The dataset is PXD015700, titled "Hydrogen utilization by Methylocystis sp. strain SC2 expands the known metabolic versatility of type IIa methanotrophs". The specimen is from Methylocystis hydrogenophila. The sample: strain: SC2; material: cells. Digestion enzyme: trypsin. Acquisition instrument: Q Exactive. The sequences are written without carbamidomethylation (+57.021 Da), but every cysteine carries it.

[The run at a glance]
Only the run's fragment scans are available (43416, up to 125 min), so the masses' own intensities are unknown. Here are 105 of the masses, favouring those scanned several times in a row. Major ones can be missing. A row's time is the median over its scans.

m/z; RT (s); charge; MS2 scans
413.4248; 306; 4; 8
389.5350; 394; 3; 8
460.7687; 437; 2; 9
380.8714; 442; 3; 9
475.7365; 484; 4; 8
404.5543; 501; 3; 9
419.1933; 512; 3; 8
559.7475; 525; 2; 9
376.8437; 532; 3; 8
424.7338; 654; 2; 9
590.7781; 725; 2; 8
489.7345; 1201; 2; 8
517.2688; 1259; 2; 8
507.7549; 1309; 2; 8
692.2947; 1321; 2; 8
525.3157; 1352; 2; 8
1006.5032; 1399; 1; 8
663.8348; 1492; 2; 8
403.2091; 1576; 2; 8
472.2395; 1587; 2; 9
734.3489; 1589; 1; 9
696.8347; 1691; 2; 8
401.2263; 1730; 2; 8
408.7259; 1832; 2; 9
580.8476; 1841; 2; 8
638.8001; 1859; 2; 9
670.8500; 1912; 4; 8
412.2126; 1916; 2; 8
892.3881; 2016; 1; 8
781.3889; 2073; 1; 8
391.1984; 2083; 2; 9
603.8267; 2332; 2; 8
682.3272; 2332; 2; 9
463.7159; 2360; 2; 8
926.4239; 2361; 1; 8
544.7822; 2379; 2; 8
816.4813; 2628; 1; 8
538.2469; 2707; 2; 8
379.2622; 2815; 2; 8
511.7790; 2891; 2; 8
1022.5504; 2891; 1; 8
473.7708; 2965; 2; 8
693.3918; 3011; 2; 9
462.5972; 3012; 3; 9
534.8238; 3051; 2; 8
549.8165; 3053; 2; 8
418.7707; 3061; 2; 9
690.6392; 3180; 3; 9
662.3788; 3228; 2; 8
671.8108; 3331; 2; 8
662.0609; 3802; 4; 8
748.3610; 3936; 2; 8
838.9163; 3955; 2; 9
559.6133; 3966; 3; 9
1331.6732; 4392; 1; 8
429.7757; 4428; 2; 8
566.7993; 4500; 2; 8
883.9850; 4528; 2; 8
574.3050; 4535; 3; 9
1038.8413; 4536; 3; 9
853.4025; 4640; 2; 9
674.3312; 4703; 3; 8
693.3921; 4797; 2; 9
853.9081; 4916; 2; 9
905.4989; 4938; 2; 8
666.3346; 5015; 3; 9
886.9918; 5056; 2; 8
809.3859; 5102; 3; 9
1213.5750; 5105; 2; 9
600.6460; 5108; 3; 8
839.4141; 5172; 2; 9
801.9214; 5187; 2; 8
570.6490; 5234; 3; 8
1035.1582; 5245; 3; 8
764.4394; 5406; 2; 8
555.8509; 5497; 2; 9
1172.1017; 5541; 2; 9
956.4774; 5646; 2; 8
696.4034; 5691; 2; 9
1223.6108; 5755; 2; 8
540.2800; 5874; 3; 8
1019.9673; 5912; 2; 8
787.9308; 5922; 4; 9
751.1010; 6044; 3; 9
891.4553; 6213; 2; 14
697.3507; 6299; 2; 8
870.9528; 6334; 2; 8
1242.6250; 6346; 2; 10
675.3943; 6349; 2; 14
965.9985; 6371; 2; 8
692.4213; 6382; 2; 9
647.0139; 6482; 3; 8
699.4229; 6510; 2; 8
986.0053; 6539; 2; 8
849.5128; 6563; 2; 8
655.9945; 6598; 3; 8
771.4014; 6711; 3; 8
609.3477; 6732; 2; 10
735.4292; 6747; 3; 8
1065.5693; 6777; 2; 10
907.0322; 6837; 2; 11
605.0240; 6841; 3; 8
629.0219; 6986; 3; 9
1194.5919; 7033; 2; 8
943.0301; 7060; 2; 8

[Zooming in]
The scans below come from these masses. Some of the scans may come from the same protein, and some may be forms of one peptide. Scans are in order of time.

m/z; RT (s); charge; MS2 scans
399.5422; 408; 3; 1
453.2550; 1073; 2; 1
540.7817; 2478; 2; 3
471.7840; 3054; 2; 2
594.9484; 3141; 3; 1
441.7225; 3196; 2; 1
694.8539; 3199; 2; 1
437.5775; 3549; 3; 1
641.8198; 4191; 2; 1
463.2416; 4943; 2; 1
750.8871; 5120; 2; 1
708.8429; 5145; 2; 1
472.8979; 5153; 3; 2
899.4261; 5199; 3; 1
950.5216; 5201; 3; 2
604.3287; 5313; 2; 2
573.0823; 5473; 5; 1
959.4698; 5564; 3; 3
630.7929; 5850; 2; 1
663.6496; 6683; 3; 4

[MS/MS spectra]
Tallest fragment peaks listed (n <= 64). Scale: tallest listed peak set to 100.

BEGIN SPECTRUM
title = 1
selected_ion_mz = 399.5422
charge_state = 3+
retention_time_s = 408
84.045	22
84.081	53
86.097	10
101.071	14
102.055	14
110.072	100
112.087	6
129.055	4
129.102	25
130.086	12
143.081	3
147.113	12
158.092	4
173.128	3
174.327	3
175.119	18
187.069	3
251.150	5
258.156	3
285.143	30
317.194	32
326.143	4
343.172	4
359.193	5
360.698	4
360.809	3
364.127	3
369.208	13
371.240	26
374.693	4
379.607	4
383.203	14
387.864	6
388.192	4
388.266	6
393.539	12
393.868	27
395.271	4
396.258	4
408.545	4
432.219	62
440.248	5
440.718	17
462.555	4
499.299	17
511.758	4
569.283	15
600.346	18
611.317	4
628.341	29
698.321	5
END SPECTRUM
Assignment: RTLQEHDAAR
Est. probability: 99%
Fragment annotation: 84.045: Imm-E-H2O, 86.097: Imm-L/I, 101.071: Imm-Q, 102.055: Imm-E, 110.072: Imm-H, 112.087: Imm-R-NH3, 143.081: int(AA), 158.092: y1-NH3+, 175.119: y1+, 258.156: b2+, 285.143: y5++, 317.194: y3+, 371.240: b3+, 374.693: b6-NH3++, 383.203: b6++, 393.539: prec-H2O+++, 393.868: prec-NH3+++, 432.219: y4+, 440.718: b7++, 499.299: b4+, 511.758: b9++, 569.283: y5+, 600.346: a5+, 611.317: b5-NH3+, 628.341: b5+, 698.321: y6+

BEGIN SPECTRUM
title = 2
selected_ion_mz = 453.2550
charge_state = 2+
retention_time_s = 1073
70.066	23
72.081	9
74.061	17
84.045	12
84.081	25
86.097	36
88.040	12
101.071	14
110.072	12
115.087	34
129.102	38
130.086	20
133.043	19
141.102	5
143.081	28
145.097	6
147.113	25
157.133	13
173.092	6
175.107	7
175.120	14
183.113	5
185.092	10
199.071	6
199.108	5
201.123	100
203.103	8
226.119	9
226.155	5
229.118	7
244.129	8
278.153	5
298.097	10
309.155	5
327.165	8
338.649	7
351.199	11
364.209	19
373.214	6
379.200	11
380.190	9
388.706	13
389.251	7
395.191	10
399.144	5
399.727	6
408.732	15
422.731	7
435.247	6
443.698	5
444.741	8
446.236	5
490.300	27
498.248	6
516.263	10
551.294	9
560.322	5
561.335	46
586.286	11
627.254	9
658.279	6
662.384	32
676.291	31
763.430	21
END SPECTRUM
Assignment: AATTATTIR
Est. probability: 99%
Fragment annotation: 74.061: Imm-T, 86.097: Imm-L/I, 115.087: a2+, 143.081: b2+, 175.120: y1+, 226.119: b3-H2O+, 244.129: b3+, 327.165: b4-H2O+, 373.214: y7-H2O++, 389.251: y3+, 408.732: y8-H2O++, 444.741: prec-NH3++, 490.300: y4+, 561.335: y5+, 662.384: y6+, 763.430: y7+

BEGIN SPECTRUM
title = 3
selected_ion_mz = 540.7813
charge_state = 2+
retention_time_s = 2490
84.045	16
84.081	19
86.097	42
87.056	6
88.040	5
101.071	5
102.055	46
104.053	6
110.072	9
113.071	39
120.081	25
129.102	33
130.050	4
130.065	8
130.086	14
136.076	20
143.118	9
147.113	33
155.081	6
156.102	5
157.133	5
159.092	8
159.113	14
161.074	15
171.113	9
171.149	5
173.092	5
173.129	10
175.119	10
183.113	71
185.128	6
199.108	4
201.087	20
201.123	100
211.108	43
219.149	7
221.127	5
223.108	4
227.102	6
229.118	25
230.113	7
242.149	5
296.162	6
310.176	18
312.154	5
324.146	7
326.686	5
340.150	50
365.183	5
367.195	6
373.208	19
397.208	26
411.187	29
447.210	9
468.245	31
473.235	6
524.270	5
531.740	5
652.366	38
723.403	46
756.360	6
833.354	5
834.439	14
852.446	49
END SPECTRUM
Assignment: EVEALAASYK
Est. probability: 99%
Fragment annotation: 84.045: Imm-E-H2O, 84.081: Imm-K-NH3, 86.097: Imm-L/I, 102.055: a1+, 129.102: y1-H2O+, 130.086: y1-NH3+, 136.076: Imm-Y, 147.113: y1+, 157.133: int(AL-CO), 173.092: int(EA-CO), 185.128: int(AL), 201.087: int(EA), 201.123: a2+, 211.108: b2-H2O+, 229.118: b2+, 230.113: int(AAS), 310.176: y2+, 326.686: y6++, 340.150: b3-H2O+, 397.208: y3+, 411.187: b4-H2O+, 468.245: y4+, 524.270: b5-H2O+, 652.366: y6+, 723.403: y7+, 834.439: y8-H2O+, 852.446: y8+

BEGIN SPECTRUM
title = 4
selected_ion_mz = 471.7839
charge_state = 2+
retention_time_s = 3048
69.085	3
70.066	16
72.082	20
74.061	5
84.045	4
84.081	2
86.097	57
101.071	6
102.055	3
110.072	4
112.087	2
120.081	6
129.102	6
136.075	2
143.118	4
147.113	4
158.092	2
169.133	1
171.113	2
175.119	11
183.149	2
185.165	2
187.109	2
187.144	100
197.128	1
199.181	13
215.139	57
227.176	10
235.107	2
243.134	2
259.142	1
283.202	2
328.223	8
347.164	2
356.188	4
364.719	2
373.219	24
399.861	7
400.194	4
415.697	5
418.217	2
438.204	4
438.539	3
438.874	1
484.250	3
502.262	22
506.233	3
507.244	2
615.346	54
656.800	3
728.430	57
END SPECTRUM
Assignment: TLILEPTR
Est. probability: 99%
Fragment annotation: 70.066: Imm-P, 74.061: a1+, 84.045: Imm-E-H2O, 86.097: Imm-L/I, 102.055: Imm-E, 112.087: Imm-R-NH3, 158.092: y1-NH3+, 175.119: y1+, 187.144: a2+, 197.128: b2-H2O+, 199.181: int(LI-CO), 215.139: b2+, 227.176: int(LI), 243.134: int(LE), 259.142: y2-NH3+, 328.223: b3+, 364.719: y6++, 373.219: y3+, 484.250: y4-H2O+, 502.262: y4+, 615.346: y5+, 728.430: y6+

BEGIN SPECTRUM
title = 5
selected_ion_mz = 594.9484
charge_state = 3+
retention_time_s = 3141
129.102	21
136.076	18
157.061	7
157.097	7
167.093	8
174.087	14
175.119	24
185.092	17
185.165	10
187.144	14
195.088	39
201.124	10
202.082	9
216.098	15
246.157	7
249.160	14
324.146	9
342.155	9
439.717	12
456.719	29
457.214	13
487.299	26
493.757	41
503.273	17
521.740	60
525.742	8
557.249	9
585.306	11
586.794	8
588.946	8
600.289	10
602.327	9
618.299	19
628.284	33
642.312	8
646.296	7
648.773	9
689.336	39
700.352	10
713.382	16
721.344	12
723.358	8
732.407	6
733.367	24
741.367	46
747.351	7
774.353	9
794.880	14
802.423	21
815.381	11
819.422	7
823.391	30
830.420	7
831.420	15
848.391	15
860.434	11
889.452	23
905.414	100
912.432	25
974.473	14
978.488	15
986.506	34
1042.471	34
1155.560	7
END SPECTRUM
Assignment: HGFSAGALHGDMDQLAR
Est. probability: 99%
Fragment annotation: 167.093: a2+, 175.119: y1+, 195.088: b2+, 216.098: int(SAG), 246.157: y2+, 324.146: b3-H2O+, 342.155: b3+, 439.717: b9++, 487.299: y4+, 521.740: y9++, 525.742: b11++, 557.249: b6+, 588.946: prec-H2O+++, 600.289: a7+, 602.327: y5+, 628.284: b7+, 642.312: y12++, 648.773: b13++, 721.344: y14++, 723.358: b8-H2O+, 733.367: y6+, 741.367: b8+, 794.880: y15++, 823.391: y16++, 848.391: y7+, 905.414: y8+, 1042.471: y9+, 1155.560: y10+

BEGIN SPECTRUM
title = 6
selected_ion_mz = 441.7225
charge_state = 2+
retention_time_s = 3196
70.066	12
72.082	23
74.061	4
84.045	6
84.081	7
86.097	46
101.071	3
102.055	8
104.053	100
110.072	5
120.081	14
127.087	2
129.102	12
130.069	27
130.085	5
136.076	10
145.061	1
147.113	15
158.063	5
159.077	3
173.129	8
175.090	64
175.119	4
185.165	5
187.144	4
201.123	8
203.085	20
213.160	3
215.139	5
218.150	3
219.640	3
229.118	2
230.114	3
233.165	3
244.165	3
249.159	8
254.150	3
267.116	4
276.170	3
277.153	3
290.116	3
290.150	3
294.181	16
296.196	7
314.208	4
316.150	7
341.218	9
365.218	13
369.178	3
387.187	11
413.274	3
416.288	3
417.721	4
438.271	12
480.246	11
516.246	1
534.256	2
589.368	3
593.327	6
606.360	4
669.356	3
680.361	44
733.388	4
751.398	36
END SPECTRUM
Assignment: MASLDAFK
Est. probability: 99%
Fragment annotation: 84.081: Imm-K-NH3, 86.097: Imm-L/I, 104.053: Imm-M, 120.081: Imm-F, 129.102: y1-H2O+, 130.085: y1-NH3+, 147.113: y1+, 159.077: int(AS), 175.090: a2+, 203.085: b2+, 229.118: int(LD), 276.170: y2-H2O+, 277.153: y2-NH3+, 290.116: b3+, 294.181: y2+, 316.150: int(SLD), 365.218: y3+, 387.187: int(ASLD), 480.246: y4+, 593.327: y5+, 680.361: y6+, 733.388: y7-H2O+, 751.398: y7+
Probably co-isolated: VTIVLESGSPPPK, charge 3, m/z 441.92; its peaks: 201.123: b2+, 244.165: y2+, 314.208: b3+, 341.218: y3+, 413.274: b4+, 438.271: y4+, 669.356: y7+

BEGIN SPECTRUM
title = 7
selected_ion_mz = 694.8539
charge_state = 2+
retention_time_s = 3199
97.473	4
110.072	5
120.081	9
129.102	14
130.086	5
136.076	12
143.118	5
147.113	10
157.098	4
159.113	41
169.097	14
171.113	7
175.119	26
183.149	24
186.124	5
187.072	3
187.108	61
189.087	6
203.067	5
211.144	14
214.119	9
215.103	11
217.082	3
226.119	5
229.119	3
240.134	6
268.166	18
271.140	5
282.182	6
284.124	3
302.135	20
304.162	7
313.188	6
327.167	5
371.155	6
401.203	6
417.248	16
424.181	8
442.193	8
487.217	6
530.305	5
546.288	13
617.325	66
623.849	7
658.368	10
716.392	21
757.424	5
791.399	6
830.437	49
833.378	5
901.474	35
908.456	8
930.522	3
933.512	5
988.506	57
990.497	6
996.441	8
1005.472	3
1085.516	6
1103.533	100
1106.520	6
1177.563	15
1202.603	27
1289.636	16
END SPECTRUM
Assignment: VSVDSANVAELER
Est. probability: 99%
Fragment annotation: 143.118: int(VA-CO), 159.113: a2+, 169.097: b2-H2O+, 171.113: int(VA), 175.119: y1+, 186.124: int(NV-CO), 187.108: b2+, 203.067: int(DS), 214.119: int(NV), 215.103: int(VD), 268.166: b3-H2O+, 284.124: int(SVD-H2O), 302.135: int(SVD), 304.162: y2+, 401.203: b4+, 417.248: y3+, 546.288: y4+, 617.325: y5+, 716.392: y6+, 830.437: y7+, 901.474: y8+, 988.506: y9+, 1085.516: y10-H2O+, 1103.533: y10+, 1202.603: y11+, 1289.636: y12+

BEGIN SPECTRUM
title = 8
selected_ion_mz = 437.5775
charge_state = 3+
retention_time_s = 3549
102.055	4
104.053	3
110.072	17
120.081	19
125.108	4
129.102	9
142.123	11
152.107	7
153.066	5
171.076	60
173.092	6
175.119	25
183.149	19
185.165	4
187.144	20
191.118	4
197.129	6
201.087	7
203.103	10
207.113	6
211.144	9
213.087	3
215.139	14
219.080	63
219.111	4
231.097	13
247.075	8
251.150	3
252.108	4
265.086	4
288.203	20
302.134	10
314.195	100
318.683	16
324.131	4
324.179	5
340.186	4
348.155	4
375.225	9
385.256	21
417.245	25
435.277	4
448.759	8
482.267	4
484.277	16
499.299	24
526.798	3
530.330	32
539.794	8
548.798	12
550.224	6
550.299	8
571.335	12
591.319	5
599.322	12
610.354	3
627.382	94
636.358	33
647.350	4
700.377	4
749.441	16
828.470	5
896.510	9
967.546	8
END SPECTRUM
Assignment: LTEAFLHNPIR
Est. probability: 99%
Fragment annotation: 102.055: Imm-E, 110.072: Imm-H, 120.081: Imm-F, 175.119: y1+, 187.144: a2+, 197.129: b2-H2O+, 215.139: b2+, 288.203: y2+, 302.134: int(TEA), 318.683: y5++, 348.155: int(EAF), 375.225: y6++, 385.256: y3+, 448.759: y7++, 482.267: y4-NH3+, 484.277: y8++, 499.299: y4+, 539.794: y9-H2O++, 548.798: y9++, 599.322: y10++, 636.358: y5+, 749.441: y6+, 896.510: y7+, 967.546: y8+

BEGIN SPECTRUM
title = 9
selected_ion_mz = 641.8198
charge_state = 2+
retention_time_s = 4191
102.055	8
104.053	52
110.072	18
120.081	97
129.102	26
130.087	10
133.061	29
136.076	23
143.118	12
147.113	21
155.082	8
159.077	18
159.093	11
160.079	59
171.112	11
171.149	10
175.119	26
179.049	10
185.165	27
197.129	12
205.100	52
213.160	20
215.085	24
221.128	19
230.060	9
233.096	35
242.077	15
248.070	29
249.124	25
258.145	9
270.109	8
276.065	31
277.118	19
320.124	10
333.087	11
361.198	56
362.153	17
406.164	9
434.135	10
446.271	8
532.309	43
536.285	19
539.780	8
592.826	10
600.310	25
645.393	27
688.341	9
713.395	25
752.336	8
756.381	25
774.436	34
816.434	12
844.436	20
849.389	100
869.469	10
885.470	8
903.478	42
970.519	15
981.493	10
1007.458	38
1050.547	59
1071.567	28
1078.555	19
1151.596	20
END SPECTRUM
Assignment: MTFEELGLSQK
Est. probability: 99%
Fragment annotation: 102.055: Imm-E, 104.053: Imm-M, 120.081: Imm-F, 129.102: y1-H2O+, 130.087: y1-NH3+, 147.113: y1+, 205.100: a2+, 215.085: b2-H2O+, 233.096: b2+, 258.145: y2-NH3+, 362.153: b3-H2O+, 406.164: int(FEE), 532.309: y5+, 645.393: y6+, 774.436: y7+, 885.470: y8-H2O+, 903.478: y8+, 1050.547: y9+, 1151.596: y10+

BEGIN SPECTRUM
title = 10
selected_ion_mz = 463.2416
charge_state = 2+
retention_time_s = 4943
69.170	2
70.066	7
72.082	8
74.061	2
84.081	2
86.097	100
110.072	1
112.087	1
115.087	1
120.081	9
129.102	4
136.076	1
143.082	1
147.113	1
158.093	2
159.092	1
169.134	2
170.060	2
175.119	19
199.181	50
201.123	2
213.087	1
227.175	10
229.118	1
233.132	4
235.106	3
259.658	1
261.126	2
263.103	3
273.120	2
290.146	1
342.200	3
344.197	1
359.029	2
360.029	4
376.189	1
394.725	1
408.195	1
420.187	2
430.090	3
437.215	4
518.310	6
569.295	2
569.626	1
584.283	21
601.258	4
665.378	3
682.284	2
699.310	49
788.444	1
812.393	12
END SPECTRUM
Assignment: LLDFFDR
Est. probability: 99%
Fragment annotation: 86.097: Imm-L/I, 112.087: Imm-R-NH3, 120.081: Imm-F, 158.093: y1-NH3+, 175.119: y1+, 199.181: a2+, 201.123: int(LD-CO), 227.175: b2+, 229.118: int(LD), 235.106: int(DF-CO), 263.103: int(DF), 273.120: y2-NH3+, 290.146: y2+, 342.200: b3+, 376.189: int(LDF), 420.187: y3-NH3+, 437.215: y3+, 584.283: y4+, 682.284: y5-NH3+, 699.310: y5+, 812.393: y6+

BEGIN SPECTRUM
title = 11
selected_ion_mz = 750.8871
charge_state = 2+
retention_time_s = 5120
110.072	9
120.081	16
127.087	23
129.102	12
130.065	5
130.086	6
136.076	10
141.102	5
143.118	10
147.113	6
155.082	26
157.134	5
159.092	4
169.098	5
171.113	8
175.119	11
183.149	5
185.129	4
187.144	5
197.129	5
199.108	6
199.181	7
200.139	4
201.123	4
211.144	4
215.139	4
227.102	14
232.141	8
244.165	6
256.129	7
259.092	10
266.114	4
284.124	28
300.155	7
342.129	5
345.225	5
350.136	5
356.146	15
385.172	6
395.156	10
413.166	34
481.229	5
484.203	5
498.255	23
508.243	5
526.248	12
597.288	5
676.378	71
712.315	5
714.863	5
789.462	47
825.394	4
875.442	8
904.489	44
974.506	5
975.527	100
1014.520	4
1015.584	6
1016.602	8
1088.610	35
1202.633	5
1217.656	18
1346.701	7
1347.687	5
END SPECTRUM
Assignment: GPEEIADLPAYLGR
Est. probability: 99%
Fragment annotation: 127.087: a2+, 136.076: Imm-Y, 141.102: int(PA-CO), 143.118: int(LG-CO), 155.082: b2+, 157.134: int(IA-CO), 169.098: int(PA), 171.113: int(LG), 175.119: y1+, 183.149: int(LP-CO), 185.129: int(IA), 199.108: int(PE-CO), 211.144: int(LP), 227.102: int(PE), 232.141: y2+, 256.129: a3+, 259.092: int(EE), 266.114: b3-H2O+, 284.124: b3+, 300.155: int(IAD), 345.225: y3+, 356.146: int(PEE), 385.172: a4+, 395.156: b4-H2O+, 413.166: b4+, 498.255: a5+, 508.243: b5-H2O+, 526.248: b5+, 597.288: b6+, 676.378: y6+, 712.315: b7+, 789.462: y7+, 825.394: b8+, 904.489: y8+, 975.527: y9+, 1088.610: y10+, 1217.656: y11+, 1346.701: y12+

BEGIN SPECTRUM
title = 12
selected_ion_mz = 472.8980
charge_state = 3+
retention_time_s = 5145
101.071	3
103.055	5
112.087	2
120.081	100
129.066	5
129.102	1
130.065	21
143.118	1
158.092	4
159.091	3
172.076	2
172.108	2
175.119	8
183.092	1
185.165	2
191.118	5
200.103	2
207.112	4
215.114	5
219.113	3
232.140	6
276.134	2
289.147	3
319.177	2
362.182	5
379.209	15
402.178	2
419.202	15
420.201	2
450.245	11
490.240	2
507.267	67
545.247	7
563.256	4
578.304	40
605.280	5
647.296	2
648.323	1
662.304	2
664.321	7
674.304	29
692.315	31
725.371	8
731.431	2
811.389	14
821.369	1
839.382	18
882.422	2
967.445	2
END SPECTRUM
Assignment: RFDWSFAGAFGR
Est. probability: 99%
Fragment annotation: 101.071: int(AG-CO), 112.087: Imm-R-NH3, 120.081: Imm-F, 129.066: int(AG), 158.092: y1-NH3+, 159.091: Imm-W, 175.119: y1+, 191.118: int(FA-CO), 200.103: int(AGA), 215.114: y2-NH3+, 219.113: int(FA), 232.140: y2+, 276.134: int(FAG), 362.182: y3-NH3+, 379.209: y3+, 402.178: b3-NH3+, 419.202: b3+, 450.245: y4+, 490.240: y5-NH3+, 507.267: y5+, 578.304: y6+, 605.280: b4+, 664.321: a5+, 674.304: b5-H2O+, 692.315: b5+, 725.371: y7+, 811.389: a6+, 821.369: b6-H2O+, 839.382: b6+, 967.445: b8+

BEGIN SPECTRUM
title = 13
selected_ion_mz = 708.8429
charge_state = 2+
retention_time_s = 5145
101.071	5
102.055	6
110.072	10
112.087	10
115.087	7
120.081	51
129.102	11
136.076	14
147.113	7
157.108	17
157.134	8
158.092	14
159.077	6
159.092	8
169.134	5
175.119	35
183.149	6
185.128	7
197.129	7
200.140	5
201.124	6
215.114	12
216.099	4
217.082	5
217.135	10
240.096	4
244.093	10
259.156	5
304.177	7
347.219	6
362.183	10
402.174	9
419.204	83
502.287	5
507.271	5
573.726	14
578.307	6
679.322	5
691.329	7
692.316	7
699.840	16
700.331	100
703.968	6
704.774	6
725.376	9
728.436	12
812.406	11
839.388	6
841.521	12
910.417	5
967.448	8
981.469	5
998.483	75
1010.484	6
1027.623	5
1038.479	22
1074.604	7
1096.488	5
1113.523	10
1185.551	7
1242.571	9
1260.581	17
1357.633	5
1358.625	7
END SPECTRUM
The same neutral mass as scan 12, in a different charge state and at about the same time. Shared peaks include scan 12's b3+, b5+, b6+, b8+, y1+, y5+, y6+ and y7+.
Assignment: RFDWSFAGAFGR
Est. probability: 99%
Fragment annotation: 112.087: Imm-R-NH3, 120.081: Imm-F, 157.108: y1-H2O+, 158.092: y1-NH3+, 159.092: Imm-W, 175.119: y1+, 215.114: y2-NH3+, 304.177: b2+, 362.183: y3-NH3+, 402.174: b3-NH3+, 419.204: b3+, 507.271: y5+, 578.307: y6+, 692.316: b5+, 699.840: prec-H2O++, 700.331: prec-NH3++, 725.376: y7+, 812.406: y8+, 839.388: b6+, 910.417: b7+, 967.448: b8+, 981.469: y9-NH3+, 998.483: y9+, 1010.484: a9+, 1038.479: b9+, 1096.488: y10-NH3+, 1113.523: y10+, 1185.551: b10+, 1242.571: b11+, 1260.581: y11+

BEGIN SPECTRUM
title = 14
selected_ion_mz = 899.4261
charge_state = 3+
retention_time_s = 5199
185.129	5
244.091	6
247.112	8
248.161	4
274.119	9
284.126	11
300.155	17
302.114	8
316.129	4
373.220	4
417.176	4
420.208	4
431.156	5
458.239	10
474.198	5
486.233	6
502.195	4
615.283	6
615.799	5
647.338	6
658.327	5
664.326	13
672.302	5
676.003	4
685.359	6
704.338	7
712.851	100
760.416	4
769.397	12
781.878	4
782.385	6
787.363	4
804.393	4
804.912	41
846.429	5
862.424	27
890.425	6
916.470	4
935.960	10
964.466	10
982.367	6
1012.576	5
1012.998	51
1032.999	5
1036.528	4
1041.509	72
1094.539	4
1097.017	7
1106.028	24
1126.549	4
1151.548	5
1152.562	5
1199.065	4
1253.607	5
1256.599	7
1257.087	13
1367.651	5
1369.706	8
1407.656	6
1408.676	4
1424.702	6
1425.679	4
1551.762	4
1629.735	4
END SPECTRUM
Assignment: AIDWEGPGFDALPPPMETSPQERR
Est. probability: 99%
Fragment annotation: 185.129: b2+, 274.119: int(DW-CO), 284.126: int(EGP), 300.155: b3+, 302.114: int(DW), 316.129: int(WE), 417.176: int(PGFD), 431.156: int(DWE), 458.239: a4+, 486.233: b4+, 615.283: b5+, 615.799: y10++, 664.326: y11++, 672.302: b6+, 704.338: y12-NH3++, 712.851: y12++, 769.397: y13++, 804.912: y14++, 862.424: y15++, 935.960: y16++, 964.466: y17++, 1012.998: y18++, 1032.999: y19-NH3++, 1041.509: y19++, 1097.017: y20-H2O++, 1106.028: y20++, 1199.065: y21++, 1424.702: y12+

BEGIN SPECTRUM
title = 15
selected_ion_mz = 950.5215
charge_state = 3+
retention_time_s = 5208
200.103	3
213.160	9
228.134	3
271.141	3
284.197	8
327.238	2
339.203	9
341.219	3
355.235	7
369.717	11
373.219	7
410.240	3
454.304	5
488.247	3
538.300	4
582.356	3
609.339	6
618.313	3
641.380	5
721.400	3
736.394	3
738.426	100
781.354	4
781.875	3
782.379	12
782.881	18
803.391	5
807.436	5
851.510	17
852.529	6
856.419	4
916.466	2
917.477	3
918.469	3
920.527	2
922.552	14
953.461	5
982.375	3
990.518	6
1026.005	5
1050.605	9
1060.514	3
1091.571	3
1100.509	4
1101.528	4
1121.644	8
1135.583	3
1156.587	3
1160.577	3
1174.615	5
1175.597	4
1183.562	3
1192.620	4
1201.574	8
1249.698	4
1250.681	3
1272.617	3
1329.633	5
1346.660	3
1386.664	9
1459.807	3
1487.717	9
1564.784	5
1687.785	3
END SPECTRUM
Assignment: VLAAVQTSGYTTPTPIQAQAIPPALQGR
Est. probability: 99%
Fragment annotation: 200.103: int(QA), 213.160: b2+, 228.134: int(VQ), 271.141: int(AQA), 284.197: b3+, 327.238: a4+, 339.203: int(PIQ), 355.235: b4+, 369.717: y7++, 410.240: int(PIQA), 454.304: b5+, 538.300: int(PIQAQ), 582.356: b6+, 609.339: int(PIQAQA), 721.400: y7-NH3+, 738.426: y7+, 851.510: y8+, 922.552: y9+, 990.518: b10+, 1050.605: y10+, 1091.571: b11+, 1121.644: y11+, 1174.615: b12-H2O+, 1175.597: b12-NH3+, 1192.620: b12+, 1249.698: y12+

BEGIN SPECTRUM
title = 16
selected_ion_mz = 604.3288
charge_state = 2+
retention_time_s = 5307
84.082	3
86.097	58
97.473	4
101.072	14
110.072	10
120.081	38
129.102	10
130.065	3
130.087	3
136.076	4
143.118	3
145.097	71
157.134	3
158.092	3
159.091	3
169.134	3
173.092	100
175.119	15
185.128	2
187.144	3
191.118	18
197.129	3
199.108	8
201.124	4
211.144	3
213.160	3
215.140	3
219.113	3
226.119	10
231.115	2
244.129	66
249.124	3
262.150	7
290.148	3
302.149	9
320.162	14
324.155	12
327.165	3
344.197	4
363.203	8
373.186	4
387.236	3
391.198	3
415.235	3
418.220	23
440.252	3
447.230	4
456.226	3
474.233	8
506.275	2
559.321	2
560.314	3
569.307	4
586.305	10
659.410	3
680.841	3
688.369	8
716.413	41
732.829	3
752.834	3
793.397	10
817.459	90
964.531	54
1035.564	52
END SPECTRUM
Assignment: TAAFTLPMLSR
Est. probability: 99%
Fragment annotation: 86.097: Imm-L/I, 120.081: Imm-F, 145.097: a2+, 158.092: y1-NH3+, 173.092: b2+, 175.119: y1+, 187.144: int(TL-CO), 191.118: int(AF-CO), 197.129: int(TL-H2O), 201.124: int(LS), 211.144: int(LP), 215.140: int(TL), 219.113: int(AF), 226.119: b3-H2O+, 231.115: int(FT-H2O), 244.129: b3+, 249.124: int(FT), 262.150: y2+, 290.148: int(AAF), 302.149: int(AFT-H2O), 320.162: int(AFT), 363.203: a4+, 373.186: b4-H2O+, 391.198: b4+, 474.233: b5-H2O+, 506.275: y4+, 586.305: y5-NH3+, 716.413: y6+, 817.459: y7+, 964.531: y8+, 1035.564: y9+

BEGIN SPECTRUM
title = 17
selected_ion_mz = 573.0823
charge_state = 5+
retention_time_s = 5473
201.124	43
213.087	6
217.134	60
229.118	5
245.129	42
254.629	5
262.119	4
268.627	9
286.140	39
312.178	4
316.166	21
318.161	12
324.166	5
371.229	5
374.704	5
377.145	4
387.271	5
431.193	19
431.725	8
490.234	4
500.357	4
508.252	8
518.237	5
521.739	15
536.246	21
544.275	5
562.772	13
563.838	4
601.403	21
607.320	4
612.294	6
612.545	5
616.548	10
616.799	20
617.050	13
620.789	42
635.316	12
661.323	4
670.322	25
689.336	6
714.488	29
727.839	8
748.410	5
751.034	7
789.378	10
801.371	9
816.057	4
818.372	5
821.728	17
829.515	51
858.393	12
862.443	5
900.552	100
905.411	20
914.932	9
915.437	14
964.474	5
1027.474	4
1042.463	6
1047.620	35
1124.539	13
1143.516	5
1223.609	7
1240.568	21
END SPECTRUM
Assignment: GLDIPDVSHVLNFDVPTHSEDYVHR
Est. probability: 99%
Fragment annotation: 286.140: b3+, 312.178: y2+, 324.166: int(VSH), 377.145: int(NFD), 521.739: y8++, 536.246: int(PDVSH), 620.789: y10++, 635.316: int(PDVSHV), 661.323: y11-H2O++, 670.322: y11++, 689.336: y5+, 727.839: y12++, 751.034: y19+++, 789.378: y20+++, 801.371: y13++, 818.372: y6+, 821.728: y21+++, 858.393: y14++, 905.411: y7+, 914.932: y15++, 915.437: y15++ M+1, 964.474: y16++, 1042.463: y8+, 1143.516: y9+, 1240.568: y10+

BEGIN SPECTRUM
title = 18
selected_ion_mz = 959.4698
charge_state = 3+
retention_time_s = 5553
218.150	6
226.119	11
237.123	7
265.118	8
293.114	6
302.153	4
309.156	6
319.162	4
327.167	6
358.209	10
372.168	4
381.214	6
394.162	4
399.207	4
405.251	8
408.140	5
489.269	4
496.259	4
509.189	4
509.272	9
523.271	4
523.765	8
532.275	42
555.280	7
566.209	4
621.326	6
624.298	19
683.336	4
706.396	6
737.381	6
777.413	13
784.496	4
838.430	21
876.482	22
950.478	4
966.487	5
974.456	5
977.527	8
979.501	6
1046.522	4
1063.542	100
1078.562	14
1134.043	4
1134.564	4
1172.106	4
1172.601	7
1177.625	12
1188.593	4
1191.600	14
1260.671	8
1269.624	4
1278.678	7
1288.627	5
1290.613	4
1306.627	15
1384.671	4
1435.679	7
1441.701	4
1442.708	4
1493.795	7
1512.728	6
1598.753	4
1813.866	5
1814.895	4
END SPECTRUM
Assignment: IGMPPPLSEGVVTYEDGAPQTIDQYAK
Est. probability: 99%
Fragment annotation: 218.150: y2+, 226.119: int(PQ), 237.123: int(TY-CO), 265.118: int(TY), 293.114: int(YE), 302.153: b3+, 309.156: int(PQT-H2O), 327.167: int(PQT), 381.214: y3+, 394.162: int(TYE), 399.207: b4+, 405.251: int(PPPL), 408.140: int(YED), 496.259: b5+, 509.189: int(TYED), 509.272: y4+, 523.271: y9-H2O++, 523.765: y9-NH3++, 532.275: y9++, 555.280: int(PQTID), 621.326: int(PPPLSE), 624.298: y5+, 683.336: int(PQTIDQ), 706.396: b7+, 737.381: y6+, 838.430: y7+, 966.487: y8+, 979.501: b10+, 1046.522: y9-NH3+, 1063.542: y9+, 1078.562: b11+, 1134.043: y21-NH3++, 1177.625: b12+, 1191.600: y11+, 1260.671: b13-H2O+, 1278.678: b13+, 1288.627: y12-H2O+, 1306.627: y12+, 1435.679: y13+, 1813.866: b18+

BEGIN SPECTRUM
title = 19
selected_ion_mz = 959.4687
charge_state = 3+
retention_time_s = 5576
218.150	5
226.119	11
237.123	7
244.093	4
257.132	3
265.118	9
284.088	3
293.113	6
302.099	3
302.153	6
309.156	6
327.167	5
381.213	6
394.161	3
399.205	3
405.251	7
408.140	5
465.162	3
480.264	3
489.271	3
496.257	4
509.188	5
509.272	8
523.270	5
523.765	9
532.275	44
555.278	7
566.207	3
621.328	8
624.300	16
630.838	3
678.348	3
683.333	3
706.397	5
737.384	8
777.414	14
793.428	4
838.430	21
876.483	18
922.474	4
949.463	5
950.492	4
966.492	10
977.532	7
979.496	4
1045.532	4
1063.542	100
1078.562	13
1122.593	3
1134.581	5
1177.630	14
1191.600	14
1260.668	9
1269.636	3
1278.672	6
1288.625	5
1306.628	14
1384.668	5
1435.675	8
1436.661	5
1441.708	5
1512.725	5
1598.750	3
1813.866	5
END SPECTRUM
Same precursor as scan 18 and at about the same time. Shared peaks include that scan's y6+, y7+, y8+, y9+, y9++, y11+, y12+ and y13+.
Assignment: IGMPPPLSEGVVTYEDGAPQTIDQYAK
Est. probability: 99%
Fragment annotation: 218.150: y2+, 226.119: int(PQ), 237.123: int(TY-CO), 244.093: int(DQ), 265.118: int(TY), 284.088: int(EDG-H2O), 293.113: int(YE), 302.099: int(EDG), 302.153: b3+, 309.156: int(PQT-H2O), 327.167: int(PQT), 381.213: y3+, 394.161: int(TYE), 399.205: b4+, 405.251: int(PPPL), 408.140: int(YED), 465.162: int(YEDG), 496.257: b5+, 509.188: int(TYED), 509.272: y4+, 523.270: y9-H2O++, 523.765: y9-NH3++, 532.275: y9++, 555.278: int(PQTID), 621.328: int(PPPLSE), 624.300: y5+, 683.333: int(PQTIDQ), 706.397: b7+, 737.384: y6+, 793.428: b8+, 838.430: y7+, 922.474: b9+, 949.463: y17++, 966.492: y8+, 979.496: b10+, 1045.532: y9-H2O+, 1063.542: y9+, 1078.562: b11+, 1134.581: y10+, 1177.630: b12+, 1191.600: y11+, 1260.668: b13-H2O+, 1278.672: b13+, 1288.625: y12-H2O+, 1306.628: y12+, 1435.675: y13+, 1813.866: b18+

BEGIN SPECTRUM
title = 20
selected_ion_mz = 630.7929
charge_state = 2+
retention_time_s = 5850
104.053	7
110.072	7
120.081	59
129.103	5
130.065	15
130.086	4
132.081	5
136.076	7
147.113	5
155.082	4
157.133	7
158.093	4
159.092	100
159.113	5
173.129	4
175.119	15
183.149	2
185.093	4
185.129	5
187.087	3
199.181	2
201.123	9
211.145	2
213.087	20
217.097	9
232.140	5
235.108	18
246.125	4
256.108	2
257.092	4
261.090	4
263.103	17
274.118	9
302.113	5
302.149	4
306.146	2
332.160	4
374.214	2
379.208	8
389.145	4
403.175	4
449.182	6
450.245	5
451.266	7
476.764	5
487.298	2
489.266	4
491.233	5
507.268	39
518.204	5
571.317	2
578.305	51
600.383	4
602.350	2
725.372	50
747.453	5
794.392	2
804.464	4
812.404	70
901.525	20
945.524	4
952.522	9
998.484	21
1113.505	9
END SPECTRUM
Relative to scan 13, this peptide measures about 156.10 Da lighter. The peaks in common include scan 13's y1+, y5+, y6+, y7+, y8+, y9+ and y10+. Moved by the same mass: scan 13's b3+ to 263.103 (b2+ here).
Assignment: FDWSFAGAFGR
Est. probability: 99%
Fragment annotation: 120.081: Imm-F, 158.093: y1-NH3+, 159.092: Imm-W, 175.119: y1+, 232.140: y2+, 235.108: a2+, 246.125: int(WS-CO), 256.108: int(WS-H2O), 263.103: b2+, 274.118: int(WS), 302.113: int(DW), 306.146: int(SFA), 379.208: y3+, 389.145: int(DWS), 449.182: b3+, 450.245: y4+, 491.233: y9-NH3++, 507.268: y5+, 518.204: b4-H2O+, 578.305: y6+, 725.372: y7+, 794.392: y8-H2O+, 812.404: y8+, 998.484: y9+, 1113.505: y10+

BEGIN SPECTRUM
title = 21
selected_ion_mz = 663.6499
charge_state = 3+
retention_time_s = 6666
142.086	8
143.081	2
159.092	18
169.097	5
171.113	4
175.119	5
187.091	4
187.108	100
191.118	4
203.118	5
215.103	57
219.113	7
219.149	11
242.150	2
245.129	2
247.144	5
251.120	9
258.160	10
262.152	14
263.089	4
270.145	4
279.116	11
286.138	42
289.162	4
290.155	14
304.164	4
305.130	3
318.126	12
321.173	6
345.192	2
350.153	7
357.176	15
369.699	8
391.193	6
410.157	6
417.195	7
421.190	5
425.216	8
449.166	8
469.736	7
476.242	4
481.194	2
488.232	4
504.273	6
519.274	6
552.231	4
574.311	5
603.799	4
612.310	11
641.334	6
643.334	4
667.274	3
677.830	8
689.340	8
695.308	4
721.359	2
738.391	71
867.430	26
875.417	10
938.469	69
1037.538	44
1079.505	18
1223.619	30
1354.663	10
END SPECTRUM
Assignment: DVAAFMMWVAEPHLESR
Est. probability: 99%
Fragment annotation: 143.081: int(AA), 159.092: Imm-W, 171.113: int(VA), 175.119: y1+, 187.108: a2+, 191.118: int(AF-CO), 215.103: b2+, 219.113: int(AF), 242.150: int(VAA), 245.129: y2-NH3+, 251.120: int(FM-CO), 262.152: y2+, 263.089: int(MM), 279.116: int(FM), 286.138: b3+, 318.126: int(MW), 321.173: y5++, 350.153: int(AFM), 357.176: b4+, 369.699: y6++, 391.193: y3+, 410.157: int(FMM), 417.195: int(MWV), 421.190: int(AAFM), 425.216: y7-H2O++, 449.166: int(MMW), 469.736: y8++, 481.194: int(AFMM), 488.232: int(MWVA), 504.273: y4+, 519.274: y9++, 603.799: y10-NH3++, 612.310: y10++, 641.334: y5+, 677.830: y11++, 721.359: y6-NH3+, 738.391: y6+, 867.430: y7+, 938.469: y8+, 1037.538: y9+, 1223.619: y10+, 1354.663: y11+
Probably co-isolated: VFGFWDWVGGR, charge 2, m/z 663.32; its peaks: 247.144: b2+, 289.162: y3+, 304.164: b3+, 574.311: y5+, 689.340: y6+, 875.417: y7+, 1079.505: y9+

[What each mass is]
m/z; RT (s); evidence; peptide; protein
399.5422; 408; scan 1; RTLQEHDAAR; Dihydropteroate synthase (A0A3G8M5P3)
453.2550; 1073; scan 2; AATTATTIR; DEAD/DEAH box helicase (A0ABX6EEV8)
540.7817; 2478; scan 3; EVEALAASYK; Cytochrome c1 (A0ABX6EQI8)
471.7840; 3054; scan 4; TLILEPTR; DEAD/DEAH box helicase (A0ABX6EEV8)
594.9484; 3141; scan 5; HGFSAGALHGDMDQLAR; DEAD/DEAH box helicase (A0ABX6EEV8)
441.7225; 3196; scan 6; MASLDAFK; DEAD/DEAH box helicase (A0ABX6EEV8)
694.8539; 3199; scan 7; VSVDSANVAELER; Dihydropteroate synthase (A0A3G8M5P3)
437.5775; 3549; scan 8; LTEAFLHNPIR; DEAD/DEAH box helicase (A0ABX6EEV8)
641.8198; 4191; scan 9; MTFEELGLSQK; DEAD/DEAH box helicase (A0ABX6EEV8)
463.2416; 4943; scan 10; LLDFFDR; DEAD/DEAH box helicase (A0ABX6EEV8)
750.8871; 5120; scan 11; GPEEIADLPAYLGR; Dihydropteroate synthase (A0A3G8M5P3)
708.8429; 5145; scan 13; RFDWSFAGAFGR; Cytochrome c1 (A0ABX6EQI8)
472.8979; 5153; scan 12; RFDWSFAGAFGR; Cytochrome c1 (A0ABX6EQI8)
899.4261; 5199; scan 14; AIDWEGPGFDALPPPMETSPQERR; DEAD/DEAH box helicase (A0ABX6EEV8)
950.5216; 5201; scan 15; VLAAVQTSGYTTPTPIQAQAIPPALQGR; DEAD/DEAH box helicase (A0ABX6EEV8)
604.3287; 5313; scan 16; TAAFTLPMLSR; DEAD/DEAH box helicase (A0ABX6EEV8)
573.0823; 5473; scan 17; GLDIPDVSHVLNFDVPTHSEDYVHR; DEAD/DEAH box helicase (A0ABX6EEV8)
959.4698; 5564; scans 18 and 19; IGMPPPLSEGVVTYEDGAPQTIDQYAK; a variant or close relative of Cytochrome c1 (A0ABX6EQI8)
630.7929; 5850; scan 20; FDWSFAGAFGR; Cytochrome c1 (A0ABX6EQI8)
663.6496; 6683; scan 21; DVAAFMMWVAEPHLESR; Cytochrome c1 (A0ABX6EQI8)

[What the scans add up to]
- Scans 1, 7 and 11: 3 peptides of Dihydropteroate synthase (EHO51_11420, A0A3G8M5P3, Methylocystis rosea). These scans cover residues 86-99, 170-182 and 314-323 of its 473 residues.
- Scans 2, 4, 5, 6, 8, 9, 10, 14, 15, 16 and 17: 11 peptides of DEAD/DEAH box helicase (F7D13_03580, A0ABX6EEV8, Methylocystis rosea). These scans cover residues 1-39, 52-62, 75-82, 133-139, 194-204, 210-218, 267-291, 307-331 and 366-389 of its 528 residues.
- Scans 3, 12, 13, 18, 19, 20 and 21: 5 peptides of Cytochrome c1 (F7D13_01000, A0ABX6EQI8, Methylocystis rosea) or of its close relatives.